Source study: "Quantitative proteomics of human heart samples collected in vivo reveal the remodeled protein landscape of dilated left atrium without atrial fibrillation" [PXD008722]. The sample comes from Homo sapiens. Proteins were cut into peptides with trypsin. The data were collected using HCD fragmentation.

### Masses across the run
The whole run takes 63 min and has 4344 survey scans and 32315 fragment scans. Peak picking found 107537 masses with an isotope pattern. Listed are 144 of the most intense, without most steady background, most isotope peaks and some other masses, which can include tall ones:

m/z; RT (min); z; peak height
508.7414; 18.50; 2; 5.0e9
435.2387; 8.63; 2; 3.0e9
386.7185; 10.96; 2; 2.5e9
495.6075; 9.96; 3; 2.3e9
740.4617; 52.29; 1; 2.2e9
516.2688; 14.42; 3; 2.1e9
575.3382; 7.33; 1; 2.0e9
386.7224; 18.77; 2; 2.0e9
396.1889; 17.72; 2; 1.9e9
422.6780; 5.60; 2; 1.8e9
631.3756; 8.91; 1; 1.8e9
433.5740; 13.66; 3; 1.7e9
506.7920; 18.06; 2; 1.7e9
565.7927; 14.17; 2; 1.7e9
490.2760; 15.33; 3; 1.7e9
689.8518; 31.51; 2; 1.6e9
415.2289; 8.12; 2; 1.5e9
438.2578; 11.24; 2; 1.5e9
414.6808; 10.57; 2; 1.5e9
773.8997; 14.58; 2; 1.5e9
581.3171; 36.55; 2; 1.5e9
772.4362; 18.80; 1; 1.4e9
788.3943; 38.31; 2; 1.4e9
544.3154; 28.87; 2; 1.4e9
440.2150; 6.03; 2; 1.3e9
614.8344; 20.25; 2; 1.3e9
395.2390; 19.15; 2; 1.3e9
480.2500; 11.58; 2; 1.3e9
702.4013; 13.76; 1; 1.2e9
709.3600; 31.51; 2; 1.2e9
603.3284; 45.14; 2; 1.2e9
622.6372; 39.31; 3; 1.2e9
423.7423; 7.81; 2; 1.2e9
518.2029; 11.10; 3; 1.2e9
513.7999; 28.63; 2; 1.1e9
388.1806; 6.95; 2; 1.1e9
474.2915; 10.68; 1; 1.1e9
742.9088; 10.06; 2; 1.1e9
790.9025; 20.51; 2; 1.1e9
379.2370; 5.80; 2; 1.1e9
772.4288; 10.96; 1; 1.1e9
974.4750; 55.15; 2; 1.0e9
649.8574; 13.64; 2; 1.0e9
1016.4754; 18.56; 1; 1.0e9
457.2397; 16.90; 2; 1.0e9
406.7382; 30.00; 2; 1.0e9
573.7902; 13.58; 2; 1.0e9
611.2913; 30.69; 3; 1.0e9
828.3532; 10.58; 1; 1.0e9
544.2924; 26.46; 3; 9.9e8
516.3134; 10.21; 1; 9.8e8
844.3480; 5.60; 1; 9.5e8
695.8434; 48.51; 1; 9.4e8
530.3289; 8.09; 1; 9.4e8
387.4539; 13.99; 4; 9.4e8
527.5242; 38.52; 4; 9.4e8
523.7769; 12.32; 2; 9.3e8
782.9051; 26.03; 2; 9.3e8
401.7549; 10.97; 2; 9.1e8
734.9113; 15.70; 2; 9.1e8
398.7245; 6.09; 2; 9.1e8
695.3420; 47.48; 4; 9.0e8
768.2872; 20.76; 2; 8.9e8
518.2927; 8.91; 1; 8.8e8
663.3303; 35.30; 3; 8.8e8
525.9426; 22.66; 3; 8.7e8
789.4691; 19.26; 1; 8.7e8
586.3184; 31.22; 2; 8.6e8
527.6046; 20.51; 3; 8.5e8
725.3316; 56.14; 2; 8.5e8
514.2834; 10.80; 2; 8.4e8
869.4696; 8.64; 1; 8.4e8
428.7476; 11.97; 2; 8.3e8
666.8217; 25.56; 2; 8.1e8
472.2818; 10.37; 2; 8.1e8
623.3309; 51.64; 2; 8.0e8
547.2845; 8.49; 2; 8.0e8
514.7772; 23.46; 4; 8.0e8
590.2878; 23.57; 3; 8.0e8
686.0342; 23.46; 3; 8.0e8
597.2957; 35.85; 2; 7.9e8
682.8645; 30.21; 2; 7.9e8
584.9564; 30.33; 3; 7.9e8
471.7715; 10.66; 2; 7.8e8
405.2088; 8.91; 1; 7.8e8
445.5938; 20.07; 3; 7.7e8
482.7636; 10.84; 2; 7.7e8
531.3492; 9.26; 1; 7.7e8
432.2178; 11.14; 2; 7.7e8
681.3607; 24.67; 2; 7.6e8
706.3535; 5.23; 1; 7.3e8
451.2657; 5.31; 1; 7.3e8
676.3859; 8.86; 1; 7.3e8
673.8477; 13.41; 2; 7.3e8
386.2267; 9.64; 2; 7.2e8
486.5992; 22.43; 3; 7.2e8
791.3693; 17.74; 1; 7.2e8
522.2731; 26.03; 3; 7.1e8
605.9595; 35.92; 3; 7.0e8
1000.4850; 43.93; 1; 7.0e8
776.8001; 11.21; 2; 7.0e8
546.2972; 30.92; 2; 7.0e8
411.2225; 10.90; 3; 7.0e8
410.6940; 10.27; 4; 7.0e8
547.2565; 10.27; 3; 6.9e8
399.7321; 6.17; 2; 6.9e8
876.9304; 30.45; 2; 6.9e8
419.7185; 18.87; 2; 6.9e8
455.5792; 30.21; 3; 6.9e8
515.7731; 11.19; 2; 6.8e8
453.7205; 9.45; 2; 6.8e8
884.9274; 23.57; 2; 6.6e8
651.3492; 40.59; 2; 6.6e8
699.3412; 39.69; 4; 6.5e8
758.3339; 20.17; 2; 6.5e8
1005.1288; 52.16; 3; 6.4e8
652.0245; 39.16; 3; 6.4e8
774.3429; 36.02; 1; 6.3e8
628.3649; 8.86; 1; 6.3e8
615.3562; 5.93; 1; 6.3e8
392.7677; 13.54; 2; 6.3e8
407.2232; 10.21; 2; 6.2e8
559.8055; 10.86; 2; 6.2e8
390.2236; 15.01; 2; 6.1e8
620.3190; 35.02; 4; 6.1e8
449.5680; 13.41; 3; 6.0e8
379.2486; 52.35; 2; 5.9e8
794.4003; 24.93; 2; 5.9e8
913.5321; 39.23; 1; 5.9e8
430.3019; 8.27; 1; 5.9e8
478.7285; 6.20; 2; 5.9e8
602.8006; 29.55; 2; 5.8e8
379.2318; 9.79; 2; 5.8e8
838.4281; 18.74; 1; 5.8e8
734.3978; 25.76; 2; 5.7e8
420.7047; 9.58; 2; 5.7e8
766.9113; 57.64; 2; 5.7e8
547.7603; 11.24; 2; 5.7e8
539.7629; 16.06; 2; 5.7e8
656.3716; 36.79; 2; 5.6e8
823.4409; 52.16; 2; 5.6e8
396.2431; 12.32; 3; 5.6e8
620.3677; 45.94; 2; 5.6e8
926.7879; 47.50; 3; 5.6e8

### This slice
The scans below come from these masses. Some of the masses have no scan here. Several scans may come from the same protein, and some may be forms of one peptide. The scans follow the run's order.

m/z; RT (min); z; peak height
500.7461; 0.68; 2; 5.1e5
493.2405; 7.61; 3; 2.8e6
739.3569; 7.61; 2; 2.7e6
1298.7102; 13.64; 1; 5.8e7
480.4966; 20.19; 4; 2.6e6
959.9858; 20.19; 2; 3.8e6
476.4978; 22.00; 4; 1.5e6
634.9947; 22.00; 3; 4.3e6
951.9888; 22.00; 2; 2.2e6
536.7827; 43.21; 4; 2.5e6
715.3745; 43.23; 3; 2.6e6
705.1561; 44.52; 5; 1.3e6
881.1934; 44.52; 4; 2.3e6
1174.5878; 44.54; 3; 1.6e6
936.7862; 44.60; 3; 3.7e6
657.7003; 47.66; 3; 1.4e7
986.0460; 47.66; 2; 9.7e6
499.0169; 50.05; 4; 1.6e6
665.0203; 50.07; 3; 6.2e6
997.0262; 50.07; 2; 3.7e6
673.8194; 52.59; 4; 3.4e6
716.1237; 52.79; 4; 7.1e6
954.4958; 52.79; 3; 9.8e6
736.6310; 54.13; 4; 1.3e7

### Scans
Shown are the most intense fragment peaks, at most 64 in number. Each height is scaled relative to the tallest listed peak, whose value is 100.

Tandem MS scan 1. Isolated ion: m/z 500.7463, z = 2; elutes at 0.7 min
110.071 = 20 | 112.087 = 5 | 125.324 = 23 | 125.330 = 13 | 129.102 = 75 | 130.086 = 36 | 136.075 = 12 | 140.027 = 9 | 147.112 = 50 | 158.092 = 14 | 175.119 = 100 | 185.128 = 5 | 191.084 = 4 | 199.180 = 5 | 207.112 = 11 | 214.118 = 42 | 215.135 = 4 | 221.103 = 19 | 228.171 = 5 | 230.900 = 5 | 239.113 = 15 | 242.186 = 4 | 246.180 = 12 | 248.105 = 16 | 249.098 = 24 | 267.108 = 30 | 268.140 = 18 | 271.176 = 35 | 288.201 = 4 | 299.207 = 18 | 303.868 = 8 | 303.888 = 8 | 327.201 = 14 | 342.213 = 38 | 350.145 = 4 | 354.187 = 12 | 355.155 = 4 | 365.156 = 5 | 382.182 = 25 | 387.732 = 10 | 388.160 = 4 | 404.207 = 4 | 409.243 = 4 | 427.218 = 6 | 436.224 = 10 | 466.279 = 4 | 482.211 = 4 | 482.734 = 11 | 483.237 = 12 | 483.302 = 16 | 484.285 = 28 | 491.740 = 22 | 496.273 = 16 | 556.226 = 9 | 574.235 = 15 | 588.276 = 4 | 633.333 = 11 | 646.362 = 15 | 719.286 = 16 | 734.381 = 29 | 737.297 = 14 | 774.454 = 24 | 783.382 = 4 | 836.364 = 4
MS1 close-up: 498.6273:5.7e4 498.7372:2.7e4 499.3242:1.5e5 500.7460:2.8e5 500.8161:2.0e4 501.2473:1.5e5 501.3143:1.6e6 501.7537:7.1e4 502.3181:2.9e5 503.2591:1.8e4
Peak assignments: 147.112 -> y1, 246.180 -> y2, 409.243 -> y3, 496.273 -> y4, 633.333 -> y5, 734.381 -> y6, 436.224 -> y7²⁺, 267.108 -> b2, 129.102 -> y1-H2O, 130.086 -> y1-NH3, 228.171 -> y2-H2O, 427.218 -> y7-H2O²⁺, 249.098 -> b2-H2O, 350.145 -> b3-H2O, 574.235 -> b5-H2O, 737.297 -> b6-H2O, 836.364 -> b7-H2O, 239.113 -> a2, 491.740 -> parent-H2O²⁺, 388.160 -> internal HSY, 110.071 -> H immonium, 136.075 -> Y immonium
Leading candidate: EHTHSYVK [0.99]
Protein: Nostrin (NOSTRIN, Q8IVI9)

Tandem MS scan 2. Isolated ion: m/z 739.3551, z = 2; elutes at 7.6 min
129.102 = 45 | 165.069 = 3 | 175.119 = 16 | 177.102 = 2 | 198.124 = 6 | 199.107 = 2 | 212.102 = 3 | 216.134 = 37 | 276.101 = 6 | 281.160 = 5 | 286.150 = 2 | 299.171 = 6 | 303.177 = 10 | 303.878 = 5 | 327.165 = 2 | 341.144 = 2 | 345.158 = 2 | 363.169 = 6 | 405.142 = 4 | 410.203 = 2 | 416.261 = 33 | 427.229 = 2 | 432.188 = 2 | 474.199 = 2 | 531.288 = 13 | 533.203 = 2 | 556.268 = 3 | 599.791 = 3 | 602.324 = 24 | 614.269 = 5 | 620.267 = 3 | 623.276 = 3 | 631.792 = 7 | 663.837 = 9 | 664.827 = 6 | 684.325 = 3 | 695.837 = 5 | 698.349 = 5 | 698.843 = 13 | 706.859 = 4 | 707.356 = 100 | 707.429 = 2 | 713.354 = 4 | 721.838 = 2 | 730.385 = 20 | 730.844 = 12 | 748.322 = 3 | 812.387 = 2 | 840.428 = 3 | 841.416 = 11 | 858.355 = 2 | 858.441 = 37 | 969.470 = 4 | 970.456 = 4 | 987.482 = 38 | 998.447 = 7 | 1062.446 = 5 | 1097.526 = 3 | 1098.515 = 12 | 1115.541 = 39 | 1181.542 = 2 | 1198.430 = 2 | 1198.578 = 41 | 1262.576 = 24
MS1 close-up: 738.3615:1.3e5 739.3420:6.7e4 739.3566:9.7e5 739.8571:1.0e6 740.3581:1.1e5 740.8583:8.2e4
Peak assignments: 175.119 -> y1, 303.177 -> y2, 416.261 -> y3, 531.288 -> y4, 602.324 -> y5, 730.385 -> y6, 858.441 -> y7, 987.482 -> y8, 1115.541 -> y9, 1262.576 -> y10, 631.792 -> y10²⁺, 695.837 -> y11²⁺, 216.134 -> b2, 363.169 -> b3, 620.267 -> b5, 748.322 -> b6, 1062.446 -> b9, 286.150 -> y2-NH3, 713.354 -> y6-NH3, 840.428 -> y7-H2O, 841.416 -> y7-NH3, 969.470 -> y8-H2O, 970.456 -> y8-NH3, 1097.526 -> y9-H2O, 1098.515 -> y9-NH3, 1198.578 -> y10-CH4SO, 599.791 -> y10-CH4SO²⁺, 623.276 -> y10-NH3²⁺, 663.837 -> y11-CH4SO²⁺, 198.124 -> b2-H2O, 199.107 -> b2-NH3, 299.171 -> b3-CH4SO, 345.158 -> b3-H2O, 427.229 -> b4-CH4SO, 474.199 -> b4-NH3, 556.268 -> b5-CH4SO, 684.325 -> b6-CH4SO, 812.387 -> b7-CH4SO, 998.447 -> b9-CH4SO, 707.356 -> parent-CH4SO²⁺, 730.844 -> parent-NH3²⁺, 276.101 -> internal M[+15.9949]Q, 405.142 -> internal M[+15.9949]QE, 533.203 -> internal M[+15.9949]QEQ
Leading candidate: SKM[+15.9949]QEQQADLQR [0.99]
Protein: Dynactin subunit 1 (DCTN1, Q14203)

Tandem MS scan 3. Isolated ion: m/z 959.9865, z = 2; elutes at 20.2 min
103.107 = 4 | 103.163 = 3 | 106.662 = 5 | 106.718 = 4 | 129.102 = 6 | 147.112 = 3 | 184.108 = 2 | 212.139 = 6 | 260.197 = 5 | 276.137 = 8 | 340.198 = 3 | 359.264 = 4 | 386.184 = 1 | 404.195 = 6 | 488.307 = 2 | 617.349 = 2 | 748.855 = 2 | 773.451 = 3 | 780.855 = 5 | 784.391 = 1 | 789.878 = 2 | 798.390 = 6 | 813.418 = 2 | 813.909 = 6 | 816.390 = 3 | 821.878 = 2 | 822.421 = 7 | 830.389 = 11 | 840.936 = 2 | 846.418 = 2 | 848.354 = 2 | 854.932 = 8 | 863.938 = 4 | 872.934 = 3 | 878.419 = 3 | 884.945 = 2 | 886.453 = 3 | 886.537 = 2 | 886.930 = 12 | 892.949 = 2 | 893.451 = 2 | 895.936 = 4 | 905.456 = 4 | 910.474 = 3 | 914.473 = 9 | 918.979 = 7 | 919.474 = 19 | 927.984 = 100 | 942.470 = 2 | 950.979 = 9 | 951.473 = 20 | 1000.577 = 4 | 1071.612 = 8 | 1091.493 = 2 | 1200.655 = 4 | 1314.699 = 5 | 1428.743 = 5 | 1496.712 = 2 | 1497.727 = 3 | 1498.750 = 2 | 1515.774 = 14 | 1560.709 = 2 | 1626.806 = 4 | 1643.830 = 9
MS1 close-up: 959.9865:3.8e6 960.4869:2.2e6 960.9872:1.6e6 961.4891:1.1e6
Peak assignments: 147.112 -> y1, 260.197 -> y2, 359.264 -> y3, 488.307 -> y4, 617.349 -> y5, 773.451 -> y6, 886.537 -> y7, 1000.577 -> y8, 1071.612 -> y9, 1200.655 -> y10, 1314.699 -> y11, 1428.743 -> y12, 1515.774 -> y13, 1643.830 -> y14, 822.421 -> y14²⁺, 276.137 -> b2, 404.195 -> b3, 848.354 -> b7, 1560.709 -> b13, 780.855 -> b13²⁺, 830.389 -> b14²⁺, 886.930 -> b15²⁺, 129.102 -> y1-H2O, 1498.750 -> y13-NH3, 1626.806 -> y14-NH3, 813.418 -> y14-H2O²⁺, 813.909 -> y14-NH3²⁺, 212.139 -> b2-CH4SO, 340.198 -> b3-CH4SO, 386.184 -> b3-H2O, 1496.712 -> b13-CH4SO, 821.878 -> b14-NH3²⁺, 878.419 -> b15-NH3²⁺, 927.984 -> parent-CH4SO²⁺, 950.979 -> parent-H2O²⁺, 951.473 -> parent-NH3²⁺, 1497.727 -> b13-CH4SO isotope
Leading candidate: M[+15.9949]KQSNNEANLREEVLK [0.99]
Protein: Programmed cell death 6-interacting protein (PDCD6IP, Q8WUM4)

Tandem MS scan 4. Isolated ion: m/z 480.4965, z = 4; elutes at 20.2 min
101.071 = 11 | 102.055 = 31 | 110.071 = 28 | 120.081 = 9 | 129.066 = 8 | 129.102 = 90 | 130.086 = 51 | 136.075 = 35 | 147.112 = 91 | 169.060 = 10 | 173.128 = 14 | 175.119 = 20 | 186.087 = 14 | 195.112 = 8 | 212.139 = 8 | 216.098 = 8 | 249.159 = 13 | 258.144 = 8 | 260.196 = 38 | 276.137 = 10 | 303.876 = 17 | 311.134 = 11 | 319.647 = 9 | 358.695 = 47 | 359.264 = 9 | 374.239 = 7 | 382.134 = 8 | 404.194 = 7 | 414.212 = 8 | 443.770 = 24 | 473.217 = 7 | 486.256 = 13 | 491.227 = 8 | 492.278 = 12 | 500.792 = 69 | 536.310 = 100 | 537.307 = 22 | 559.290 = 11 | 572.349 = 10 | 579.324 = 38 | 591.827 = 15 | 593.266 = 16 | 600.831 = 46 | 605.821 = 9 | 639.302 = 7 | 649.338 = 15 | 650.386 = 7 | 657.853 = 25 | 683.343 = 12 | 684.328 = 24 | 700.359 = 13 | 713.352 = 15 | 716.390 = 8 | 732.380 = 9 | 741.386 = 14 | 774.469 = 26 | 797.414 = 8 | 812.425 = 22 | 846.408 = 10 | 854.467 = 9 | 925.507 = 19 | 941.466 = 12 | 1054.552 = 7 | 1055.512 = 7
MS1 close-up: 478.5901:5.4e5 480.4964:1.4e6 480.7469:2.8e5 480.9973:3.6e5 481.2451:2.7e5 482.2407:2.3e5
Same neutral mass as scan 3, in a different charge state and at about the same time. Shared peaks include that scan's b2, b3, y1, y2 and y3.
Peak assignments: 147.112 -> y1, 260.196 -> y2, 359.264 -> y3, 443.770 -> y7²⁺, 500.792 -> y8²⁺, 536.310 -> y9²⁺, 600.831 -> y10²⁺, 657.853 -> y11²⁺, 276.137 -> b2, 404.194 -> b3, 491.227 -> b4, 129.102 -> y1-H2O, 130.086 -> y1-NH3, 492.278 -> y8-NH3²⁺, 591.827 -> y10-H2O²⁺, 649.338 -> y11-NH3²⁺, 212.139 -> b2-CH4SO, 473.217 -> b4-H2O, 186.087 -> internal AN, 216.098 -> internal QS, 101.071 -> Q immonium, 102.055 -> E immonium
Leading candidate: M[+15.9949]KQSNNEANLREEVLK [0.99]
Protein: Programmed cell death 6-interacting protein (PDCD6IP, Q8WUM4)

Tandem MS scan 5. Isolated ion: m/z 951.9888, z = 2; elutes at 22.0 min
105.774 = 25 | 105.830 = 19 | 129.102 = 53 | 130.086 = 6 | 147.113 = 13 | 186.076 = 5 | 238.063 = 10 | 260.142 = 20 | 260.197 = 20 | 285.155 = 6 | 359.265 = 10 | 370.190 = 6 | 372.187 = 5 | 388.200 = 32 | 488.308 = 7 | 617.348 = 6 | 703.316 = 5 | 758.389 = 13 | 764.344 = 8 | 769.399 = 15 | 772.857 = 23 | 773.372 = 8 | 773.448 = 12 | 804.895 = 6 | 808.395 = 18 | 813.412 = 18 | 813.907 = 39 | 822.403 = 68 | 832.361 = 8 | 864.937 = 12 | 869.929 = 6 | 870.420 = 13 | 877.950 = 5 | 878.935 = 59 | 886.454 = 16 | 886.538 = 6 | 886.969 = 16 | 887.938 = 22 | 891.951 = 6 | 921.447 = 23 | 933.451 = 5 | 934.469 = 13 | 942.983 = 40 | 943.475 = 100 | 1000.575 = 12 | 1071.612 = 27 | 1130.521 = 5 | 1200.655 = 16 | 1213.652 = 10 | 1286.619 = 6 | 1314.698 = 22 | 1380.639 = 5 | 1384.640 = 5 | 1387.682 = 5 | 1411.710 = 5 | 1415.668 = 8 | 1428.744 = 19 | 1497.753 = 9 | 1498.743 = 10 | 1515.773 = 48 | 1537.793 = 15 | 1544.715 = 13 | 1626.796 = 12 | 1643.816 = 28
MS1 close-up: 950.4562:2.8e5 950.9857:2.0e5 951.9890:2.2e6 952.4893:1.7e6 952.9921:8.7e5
Compared with scan 4, the neutral mass is about 15.99 Da lighter. The peaks in common include that scan's y1, y2 and y3. Shifted by that mass: that scan's b2 to 260.142, b3 to 388.200.
Peak assignments: 147.113 -> y1, 260.197 -> y2, 359.265 -> y3, 488.308 -> y4, 617.348 -> y5, 773.448 -> y6, 886.538 -> y7, 1000.575 -> y8, 1071.612 -> y9, 1200.655 -> y10, 1314.698 -> y11, 1428.744 -> y12, 1515.773 -> y13, 758.389 -> y13²⁺, 1643.816 -> y14, 260.142 -> b2, 388.200 -> b3, 703.316 -> b6, 832.361 -> b7, 1130.521 -> b10, 1286.619 -> b11, 1415.668 -> b12, 1544.715 -> b13, 772.857 -> b13²⁺, 878.935 -> b15²⁺, 129.102 -> y1-H2O, 130.086 -> y1-NH3, 1411.710 -> y12-NH3, 1497.753 -> y13-H2O, 1498.743 -> y13-NH3, 1626.796 -> y14-NH3, 813.412 -> y14-H2O²⁺, 813.907 -> y14-NH3²⁺, 877.950 -> y15-NH3²⁺, 370.190 -> b3-H2O, 764.344 -> b13-NH3²⁺, 869.929 -> b15-H2O²⁺, 870.420 -> b15-NH3²⁺, 942.983 -> parent-H2O²⁺, 943.475 -> parent-NH3²⁺
Leading candidate: MKQSNNEANLREEVLK [0.99]
Protein: Programmed cell death 6-interacting protein (PDCD6IP, Q8WUM4)

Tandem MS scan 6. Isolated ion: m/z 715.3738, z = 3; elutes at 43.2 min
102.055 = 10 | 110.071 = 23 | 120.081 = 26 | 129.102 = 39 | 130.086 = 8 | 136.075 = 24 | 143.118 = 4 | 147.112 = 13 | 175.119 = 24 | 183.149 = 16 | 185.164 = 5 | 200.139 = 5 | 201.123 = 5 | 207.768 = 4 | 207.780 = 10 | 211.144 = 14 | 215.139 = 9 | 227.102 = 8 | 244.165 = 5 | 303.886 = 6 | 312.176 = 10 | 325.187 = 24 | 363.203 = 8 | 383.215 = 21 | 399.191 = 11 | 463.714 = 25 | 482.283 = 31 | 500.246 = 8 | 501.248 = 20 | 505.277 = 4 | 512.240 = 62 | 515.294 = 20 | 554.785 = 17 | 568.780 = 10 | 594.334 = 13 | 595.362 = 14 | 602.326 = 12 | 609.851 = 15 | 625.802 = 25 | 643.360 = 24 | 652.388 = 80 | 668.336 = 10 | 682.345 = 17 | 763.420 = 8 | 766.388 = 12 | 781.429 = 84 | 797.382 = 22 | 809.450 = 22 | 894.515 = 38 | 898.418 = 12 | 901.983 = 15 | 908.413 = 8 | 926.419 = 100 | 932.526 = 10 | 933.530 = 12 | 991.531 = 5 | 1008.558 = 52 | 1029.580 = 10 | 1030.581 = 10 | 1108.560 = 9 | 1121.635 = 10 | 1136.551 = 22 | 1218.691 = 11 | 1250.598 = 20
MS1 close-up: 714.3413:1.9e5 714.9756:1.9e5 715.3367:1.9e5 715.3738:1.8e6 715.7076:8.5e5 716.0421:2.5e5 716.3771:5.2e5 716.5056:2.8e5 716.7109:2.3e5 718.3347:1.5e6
Peak assignments: 175.119 -> y1, 312.176 -> y2, 383.215 -> y3, 482.283 -> y4, 595.362 -> y5, 652.388 -> y6, 781.429 -> y7, 894.515 -> y8, 1008.558 -> y9, 1121.635 -> y10, 1218.691 -> y11, 609.851 -> y11²⁺, 668.336 -> b6, 797.382 -> b7, 399.191 -> b7²⁺, 926.419 -> b8, 463.714 -> b8²⁺, 512.240 -> b9²⁺, 1136.551 -> b10, 568.780 -> b10²⁺, 1250.598 -> b11, 625.802 -> b11²⁺, 682.345 -> b12²⁺, 763.420 -> y7-H2O, 991.531 -> y9-NH3, 908.413 -> b8-H2O, 1108.560 -> a10, 183.149 -> internal PL-CO, 211.144 -> internal PL, 227.102 -> internal PE, 325.187 -> internal PLN, 102.055 -> E immonium, 110.071 -> H immonium
Leading candidate: PSRTPEEEPLNLEGLVAHR [0.99]
Protein: Tensin-1 (TNS1, Q9HBL0)

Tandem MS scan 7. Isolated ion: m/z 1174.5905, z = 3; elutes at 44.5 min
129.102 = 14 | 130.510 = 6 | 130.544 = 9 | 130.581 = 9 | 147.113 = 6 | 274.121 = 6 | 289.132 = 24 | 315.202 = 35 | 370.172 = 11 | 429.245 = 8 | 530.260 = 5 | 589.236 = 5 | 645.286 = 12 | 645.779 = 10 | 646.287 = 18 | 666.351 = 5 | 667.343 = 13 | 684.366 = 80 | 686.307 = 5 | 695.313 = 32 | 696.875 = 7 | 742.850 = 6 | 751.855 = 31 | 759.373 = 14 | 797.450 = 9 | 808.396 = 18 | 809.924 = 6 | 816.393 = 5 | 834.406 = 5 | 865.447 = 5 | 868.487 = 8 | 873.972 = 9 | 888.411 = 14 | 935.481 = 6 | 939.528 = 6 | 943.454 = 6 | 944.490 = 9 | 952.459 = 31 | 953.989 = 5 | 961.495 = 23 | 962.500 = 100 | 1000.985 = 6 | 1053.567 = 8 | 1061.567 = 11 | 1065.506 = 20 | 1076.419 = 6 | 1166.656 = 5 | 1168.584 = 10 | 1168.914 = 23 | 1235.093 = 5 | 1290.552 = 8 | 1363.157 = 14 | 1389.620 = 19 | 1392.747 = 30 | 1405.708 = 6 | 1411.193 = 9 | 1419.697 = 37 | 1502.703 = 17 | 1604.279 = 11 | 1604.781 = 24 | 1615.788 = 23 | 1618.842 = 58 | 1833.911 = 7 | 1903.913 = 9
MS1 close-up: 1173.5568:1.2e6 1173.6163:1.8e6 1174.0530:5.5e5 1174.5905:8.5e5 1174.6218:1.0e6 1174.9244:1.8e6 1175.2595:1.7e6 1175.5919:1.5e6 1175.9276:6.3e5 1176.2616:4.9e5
Peak assignments: 147.113 -> y1, 315.202 -> y3, 429.245 -> y4, 684.366 -> y7, 797.450 -> y8, 868.487 -> y9, 939.528 -> y10, 1053.567 -> y11, 1166.656 -> y12, 1392.747 -> y14, 696.875 -> y14²⁺, 1618.842 -> y16, 809.924 -> y16²⁺, 873.972 -> y17²⁺, 953.989 -> y18²⁺, 1076.419 -> b8, 589.236 -> b9²⁺, 1290.552 -> b10, 645.779 -> b10²⁺, 1389.620 -> b11, 695.313 -> b11²⁺, 1502.703 -> b12, 751.855 -> b12²⁺, 1615.788 -> b13, 808.396 -> b13²⁺, 888.411 -> b14²⁺, 1903.913 -> b15, 952.459 -> b15²⁺, 1000.985 -> b16²⁺, 1065.506 -> b17²⁺, 1235.093 -> b20²⁺, 1363.157 -> b23²⁺, 1419.697 -> b24²⁺, 1604.279 -> b28²⁺, 129.102 -> y1-H2O, 666.351 -> y7-H2O, 667.343 -> y7-NH3, 686.307 -> b11-H2O²⁺, 742.850 -> b12-H2O²⁺, 943.454 -> b15-H2O²⁺, 1411.193 -> b24-NH3²⁺, 1168.584 -> parent-H2O³⁺, 1168.914 -> parent-NH3³⁺, 274.121 -> internal LC[+57.0215], 289.132 -> internal C[+57.0215]K, 370.172 -> internal PSAN, 1604.781 -> b28²⁺ isotope
Leading candidate: EC[+57.0215]YQSHRDTIVLLC[+57.0215]KPEPELNAAIPSANPAK [0.99]
Protein: Programmed cell death 6-interacting protein (PDCD6IP, Q8WUM4)

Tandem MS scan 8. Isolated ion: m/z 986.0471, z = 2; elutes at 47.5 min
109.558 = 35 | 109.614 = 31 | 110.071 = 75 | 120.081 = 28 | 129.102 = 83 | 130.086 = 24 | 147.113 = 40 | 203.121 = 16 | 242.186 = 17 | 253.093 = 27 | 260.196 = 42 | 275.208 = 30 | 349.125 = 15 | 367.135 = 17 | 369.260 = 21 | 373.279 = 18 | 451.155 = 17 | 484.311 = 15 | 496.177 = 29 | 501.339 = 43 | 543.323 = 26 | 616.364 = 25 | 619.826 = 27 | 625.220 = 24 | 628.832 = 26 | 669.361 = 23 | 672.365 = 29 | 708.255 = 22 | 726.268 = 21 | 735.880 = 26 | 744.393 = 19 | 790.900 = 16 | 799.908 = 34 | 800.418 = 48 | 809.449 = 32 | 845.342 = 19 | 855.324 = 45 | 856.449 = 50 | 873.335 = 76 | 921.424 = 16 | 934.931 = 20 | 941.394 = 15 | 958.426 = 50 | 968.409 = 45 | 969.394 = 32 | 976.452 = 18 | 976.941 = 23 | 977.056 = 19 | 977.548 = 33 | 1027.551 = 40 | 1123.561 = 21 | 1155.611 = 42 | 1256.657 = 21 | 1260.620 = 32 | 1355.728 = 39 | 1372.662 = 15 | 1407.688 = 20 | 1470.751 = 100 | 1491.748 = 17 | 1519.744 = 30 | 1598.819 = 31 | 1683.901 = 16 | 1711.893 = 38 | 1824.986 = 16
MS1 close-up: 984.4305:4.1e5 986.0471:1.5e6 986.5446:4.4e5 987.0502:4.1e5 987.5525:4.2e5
Peak assignments: 147.113 -> y1, 260.196 -> y2, 373.279 -> y3, 501.339 -> y4, 616.364 -> y5, 543.323 -> b5, 672.365 -> b6, 800.418 -> b7, 1027.551 -> b10, 1155.611 -> b11, 1256.657 -> b12, 628.832 -> b12²⁺, 1355.728 -> b13, 1470.751 -> b14, 735.880 -> b14²⁺, 1598.819 -> b15, 799.908 -> b15²⁺, 1711.893 -> b16, 856.449 -> b16²⁺, 1824.986 -> b17, 129.102 -> y1-H2O, 130.086 -> y1-NH3, 242.186 -> y2-H2O, 484.311 -> y4-NH3, 619.826 -> b12-H2O²⁺, 669.361 -> b13-H2O²⁺, 790.900 -> b15-H2O²⁺, 1683.901 -> a16
Leading candidate: SRSVIEQGGIQTVDQLIK [0.99]
Protein: Programmed cell death 6-interacting protein (PDCD6IP, Q8WUM4)

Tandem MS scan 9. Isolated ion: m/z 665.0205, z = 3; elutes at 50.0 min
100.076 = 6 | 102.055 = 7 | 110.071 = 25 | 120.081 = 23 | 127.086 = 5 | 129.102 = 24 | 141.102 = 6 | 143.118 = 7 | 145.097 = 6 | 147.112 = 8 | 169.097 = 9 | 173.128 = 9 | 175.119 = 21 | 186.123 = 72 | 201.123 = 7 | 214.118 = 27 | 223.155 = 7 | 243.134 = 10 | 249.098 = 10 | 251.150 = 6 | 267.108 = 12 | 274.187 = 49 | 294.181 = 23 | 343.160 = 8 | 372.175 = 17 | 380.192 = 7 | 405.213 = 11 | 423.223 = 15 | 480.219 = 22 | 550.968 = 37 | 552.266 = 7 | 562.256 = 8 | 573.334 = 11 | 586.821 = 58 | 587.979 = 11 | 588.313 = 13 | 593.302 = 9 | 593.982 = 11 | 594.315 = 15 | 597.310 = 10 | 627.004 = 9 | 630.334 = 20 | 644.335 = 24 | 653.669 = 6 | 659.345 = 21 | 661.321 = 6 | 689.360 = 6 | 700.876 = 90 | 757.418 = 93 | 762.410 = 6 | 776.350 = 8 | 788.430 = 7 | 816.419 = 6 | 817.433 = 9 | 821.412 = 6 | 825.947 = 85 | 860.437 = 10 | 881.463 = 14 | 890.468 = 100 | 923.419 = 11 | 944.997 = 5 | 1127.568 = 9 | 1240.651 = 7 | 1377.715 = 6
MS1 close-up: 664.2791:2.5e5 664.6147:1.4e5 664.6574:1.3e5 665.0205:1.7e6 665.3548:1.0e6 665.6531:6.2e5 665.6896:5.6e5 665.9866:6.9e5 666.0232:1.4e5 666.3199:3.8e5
Peak assignments: 175.119 -> y1, 274.187 -> y2, 573.334 -> y5, 816.419 -> y7, 586.821 -> y10²⁺, 644.335 -> y11²⁺, 700.876 -> y12²⁺, 757.418 -> y13²⁺, 825.947 -> y14²⁺, 550.968 -> y14³⁺, 890.468 -> y15²⁺, 593.982 -> y15³⁺, 627.004 -> y16³⁺, 214.118 -> b2, 343.160 -> b3, 480.219 -> b4, 593.302 -> b5, 821.412 -> b7, 860.437 -> b15²⁺, 817.433 -> y14-NH3²⁺, 881.463 -> y15-H2O²⁺, 689.360 -> b6-NH3, 186.123 -> a2, 659.345 -> parent-NH3³⁺, 173.128 -> internal SL-CO, 201.123 -> internal SL, 223.155 -> internal HI-CO, 243.134 -> internal IE, 249.098 -> internal EH-H2O, 251.150 -> internal HI, 267.108 -> internal EH, 380.192 -> internal EHI, 102.055 -> E immonium, 110.071 -> H immonium, 594.315 -> y15³⁺ isotope
Leading candidate: NVEHIIDSLRNEGIEVR [0.99]
Protein: NAD kinase 2, mitochondrial (NADK2, Q4G0N4)

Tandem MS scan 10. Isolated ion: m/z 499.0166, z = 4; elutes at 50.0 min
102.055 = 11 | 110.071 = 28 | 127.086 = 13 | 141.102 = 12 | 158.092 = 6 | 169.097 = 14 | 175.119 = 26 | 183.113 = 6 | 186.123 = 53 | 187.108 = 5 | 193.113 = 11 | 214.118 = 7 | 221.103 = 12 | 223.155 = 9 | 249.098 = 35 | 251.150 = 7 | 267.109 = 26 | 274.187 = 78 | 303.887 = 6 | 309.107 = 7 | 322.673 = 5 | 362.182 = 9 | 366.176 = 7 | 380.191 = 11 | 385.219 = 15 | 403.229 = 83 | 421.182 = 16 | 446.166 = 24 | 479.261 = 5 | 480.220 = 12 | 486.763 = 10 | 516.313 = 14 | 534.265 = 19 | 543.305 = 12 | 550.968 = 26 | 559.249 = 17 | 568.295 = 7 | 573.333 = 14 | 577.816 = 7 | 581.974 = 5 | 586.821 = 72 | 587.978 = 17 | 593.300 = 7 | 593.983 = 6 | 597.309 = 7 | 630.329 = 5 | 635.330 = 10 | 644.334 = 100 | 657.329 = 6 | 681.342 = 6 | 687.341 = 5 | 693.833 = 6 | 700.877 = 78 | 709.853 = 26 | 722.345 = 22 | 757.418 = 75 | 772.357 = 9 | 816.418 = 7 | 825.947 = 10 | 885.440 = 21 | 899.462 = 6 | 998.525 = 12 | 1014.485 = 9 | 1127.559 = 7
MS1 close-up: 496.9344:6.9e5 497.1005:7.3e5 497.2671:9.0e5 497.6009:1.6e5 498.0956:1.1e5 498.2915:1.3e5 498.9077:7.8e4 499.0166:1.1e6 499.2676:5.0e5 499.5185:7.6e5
Same neutral mass as scan 9, at another charge and at about the same time. Recurring here: that scan's y7, y10²⁺, y11²⁺, y12²⁺, y13²⁺, y14²⁺, y14³⁺ and y15³⁺.
Peak assignments: 175.119 -> y1, 274.187 -> y2, 403.229 -> y3, 516.313 -> y4, 573.333 -> y5, 816.418 -> y7, 486.763 -> y8²⁺, 543.305 -> y9²⁺, 586.821 -> y10²⁺, 644.334 -> y11²⁺, 700.877 -> y12²⁺, 757.418 -> y13²⁺, 825.947 -> y14²⁺, 550.968 -> y14³⁺, 593.983 -> y15³⁺, 214.118 -> b2, 480.220 -> b4, 593.300 -> b5, 158.092 -> y1-NH3, 385.219 -> y3-H2O, 193.113 -> y3-H2O²⁺, 577.816 -> y10-H2O²⁺, 635.330 -> y11-H2O²⁺, 186.123 -> a2, 223.155 -> internal HI-CO, 249.098 -> internal EH-H2O, 251.150 -> internal HI, 267.109 -> internal EH, 362.182 -> internal EHI-H2O, 366.176 -> internal VEH, 380.191 -> internal EHI, 479.261 -> internal VEHI, 102.055 -> E immonium, 110.071 -> H immonium
Leading candidate: NVEHIIDSLRNEGIEVR [0.99]
Protein: NAD kinase 2, mitochondrial (NADK2, Q4G0N4)

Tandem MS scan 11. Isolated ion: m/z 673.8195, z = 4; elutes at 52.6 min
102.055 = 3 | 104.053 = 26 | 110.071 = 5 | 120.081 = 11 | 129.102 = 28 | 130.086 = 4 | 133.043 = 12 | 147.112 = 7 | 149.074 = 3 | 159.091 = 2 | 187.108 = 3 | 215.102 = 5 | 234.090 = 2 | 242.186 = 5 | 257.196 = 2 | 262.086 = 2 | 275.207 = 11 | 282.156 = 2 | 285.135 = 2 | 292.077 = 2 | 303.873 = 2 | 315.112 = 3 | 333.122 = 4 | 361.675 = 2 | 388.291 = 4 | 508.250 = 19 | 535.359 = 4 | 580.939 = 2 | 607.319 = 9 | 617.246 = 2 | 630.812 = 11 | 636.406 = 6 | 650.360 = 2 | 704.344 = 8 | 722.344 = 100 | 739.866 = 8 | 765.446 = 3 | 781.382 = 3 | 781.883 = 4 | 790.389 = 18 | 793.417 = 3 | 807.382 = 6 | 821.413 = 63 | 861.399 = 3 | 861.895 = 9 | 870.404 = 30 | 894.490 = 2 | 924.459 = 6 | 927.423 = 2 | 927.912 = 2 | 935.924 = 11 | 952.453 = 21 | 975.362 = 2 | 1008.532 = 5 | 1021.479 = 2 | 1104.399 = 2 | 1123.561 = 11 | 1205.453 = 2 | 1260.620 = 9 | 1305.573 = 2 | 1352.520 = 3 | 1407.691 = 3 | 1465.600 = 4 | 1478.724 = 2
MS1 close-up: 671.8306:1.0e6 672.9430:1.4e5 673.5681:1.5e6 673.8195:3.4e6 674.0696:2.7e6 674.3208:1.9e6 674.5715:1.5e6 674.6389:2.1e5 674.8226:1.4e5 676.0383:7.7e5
Peak assignments: no ion series assigned
Leading candidate: no confident match

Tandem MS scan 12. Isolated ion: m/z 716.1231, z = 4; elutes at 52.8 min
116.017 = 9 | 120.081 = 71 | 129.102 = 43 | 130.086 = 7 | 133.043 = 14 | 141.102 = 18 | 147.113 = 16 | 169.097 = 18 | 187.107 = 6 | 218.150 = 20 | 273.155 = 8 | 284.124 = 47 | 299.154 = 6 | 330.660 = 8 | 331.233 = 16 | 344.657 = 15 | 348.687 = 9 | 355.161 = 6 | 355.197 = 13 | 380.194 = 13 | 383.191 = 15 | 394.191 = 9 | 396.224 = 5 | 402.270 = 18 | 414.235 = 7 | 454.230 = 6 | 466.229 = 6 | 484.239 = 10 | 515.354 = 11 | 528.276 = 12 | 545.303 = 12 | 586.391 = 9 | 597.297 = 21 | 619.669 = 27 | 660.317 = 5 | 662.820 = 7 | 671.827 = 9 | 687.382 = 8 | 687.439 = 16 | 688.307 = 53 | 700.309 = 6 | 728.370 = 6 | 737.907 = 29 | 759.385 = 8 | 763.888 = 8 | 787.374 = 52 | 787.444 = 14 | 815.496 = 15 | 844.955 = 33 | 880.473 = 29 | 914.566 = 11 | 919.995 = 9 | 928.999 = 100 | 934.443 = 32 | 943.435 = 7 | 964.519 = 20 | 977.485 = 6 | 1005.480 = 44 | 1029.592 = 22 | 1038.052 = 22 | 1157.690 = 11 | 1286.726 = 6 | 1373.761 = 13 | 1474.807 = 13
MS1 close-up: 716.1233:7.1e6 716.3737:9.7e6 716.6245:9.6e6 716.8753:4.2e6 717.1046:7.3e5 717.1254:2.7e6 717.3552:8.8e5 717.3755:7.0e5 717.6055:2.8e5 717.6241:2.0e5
Peak assignments: 147.113 -> y1, 218.150 -> y2, 331.233 -> y3, 402.270 -> y4, 515.354 -> y5, 586.391 -> y6, 687.439 -> y7, 815.496 -> y8, 914.566 -> y9, 1029.592 -> y10, 1157.690 -> y11, 1286.726 -> y12, 1373.761 -> y13, 687.382 -> y13²⁺, 1474.807 -> y14, 737.907 -> y14²⁺, 787.444 -> y15²⁺, 844.955 -> y16²⁺, 880.473 -> y17²⁺, 928.999 -> y18²⁺, 619.669 -> y18³⁺, 964.519 -> y19²⁺, 1038.052 -> y20²⁺, 414.235 -> b4, 528.276 -> b5, 688.307 -> b6, 344.657 -> b6²⁺, 787.374 -> b7, 394.191 -> b7²⁺, 934.443 -> b8, 1005.480 -> b9, 129.102 -> y1-H2O, 130.086 -> y1-NH3, 919.995 -> y18-H2O²⁺, 141.102 -> b3-H2O²⁺, 396.224 -> b4-H2O, 759.385 -> a7, 977.485 -> a9, 169.097 -> internal AP, 284.124 -> internal PAD, 355.161 -> internal APAD, 383.191 -> internal PADV, 484.239 -> internal PADVT, 120.081 -> F immonium, 133.043 -> C(cam) immonium
Leading candidate: KLGN[+0.9840]NC[+57.0215]VFAPADVTSEKDVQTALALAK [0.85] or KLGNN[+0.9840]C[+57.0215]VFAPADVTSEKDVQTALALAK [0.10]
Protein: 3-hydroxyacyl-CoA dehydrogenase type-2 (HSD17B10, Q99714)

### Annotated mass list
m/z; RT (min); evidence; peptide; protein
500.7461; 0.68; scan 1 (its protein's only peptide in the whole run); EHTHSYVK; NOSTRIN (rests on one peptide)
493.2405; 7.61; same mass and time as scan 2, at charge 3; SKM[+15.9949]QEQQADLQR; DCTN1
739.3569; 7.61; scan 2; SKM[+15.9949]QEQQADLQR; DCTN1
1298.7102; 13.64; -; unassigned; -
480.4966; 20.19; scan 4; M[+15.9949]KQSNNEANLREEVLK; PDCD6IP
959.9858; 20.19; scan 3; M[+15.9949]KQSNNEANLREEVLK; PDCD6IP
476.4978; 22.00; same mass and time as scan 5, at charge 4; MKQSNNEANLREEVLK; PDCD6IP
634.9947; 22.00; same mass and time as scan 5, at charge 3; MKQSNNEANLREEVLK; PDCD6IP
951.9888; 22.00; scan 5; MKQSNNEANLREEVLK; PDCD6IP
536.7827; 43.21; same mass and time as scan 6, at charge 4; PSRTPEEEPLNLEGLVAHR; TNS1
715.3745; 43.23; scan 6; PSRTPEEEPLNLEGLVAHR; TNS1
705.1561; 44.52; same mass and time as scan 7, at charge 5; EC[+57.0215]YQSHRDTIVLLC[+57.0215]KPEPELNAAIPSANPAK; PDCD6IP
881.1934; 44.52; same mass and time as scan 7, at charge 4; EC[+57.0215]YQSHRDTIVLLC[+57.0215]KPEPELNAAIPSANPAK; PDCD6IP
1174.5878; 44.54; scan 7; EC[+57.0215]YQSHRDTIVLLC[+57.0215]KPEPELNAAIPSANPAK; PDCD6IP
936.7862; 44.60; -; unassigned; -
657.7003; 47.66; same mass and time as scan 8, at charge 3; SRSVIEQGGIQTVDQLIK; PDCD6IP
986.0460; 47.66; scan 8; SRSVIEQGGIQTVDQLIK; PDCD6IP
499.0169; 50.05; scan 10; NVEHIIDSLRNEGIEVR; NADK2
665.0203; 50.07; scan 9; NVEHIIDSLRNEGIEVR; NADK2
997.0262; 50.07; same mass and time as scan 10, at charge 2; NVEHIIDSLRNEGIEVR; NADK2
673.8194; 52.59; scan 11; unassigned; -
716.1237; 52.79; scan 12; KLGN[+0.9840]NC[+57.0215]VFAPADVTSEKDVQTALALAK (site uncertain); HSD17B10
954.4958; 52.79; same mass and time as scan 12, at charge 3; KLGN[+0.9840]NC[+57.0215]VFAPADVTSEKDVQTALALAK (site uncertain); HSD17B10
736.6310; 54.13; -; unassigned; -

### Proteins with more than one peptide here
- Scans 3, 4, 5, 7 and 8: 3 peptides of Programmed cell death 6-interacting protein (PDCD6IP, Q8WUM4). These scans cover residues 421-438, 511-541 and 639-654 of its 868 residues.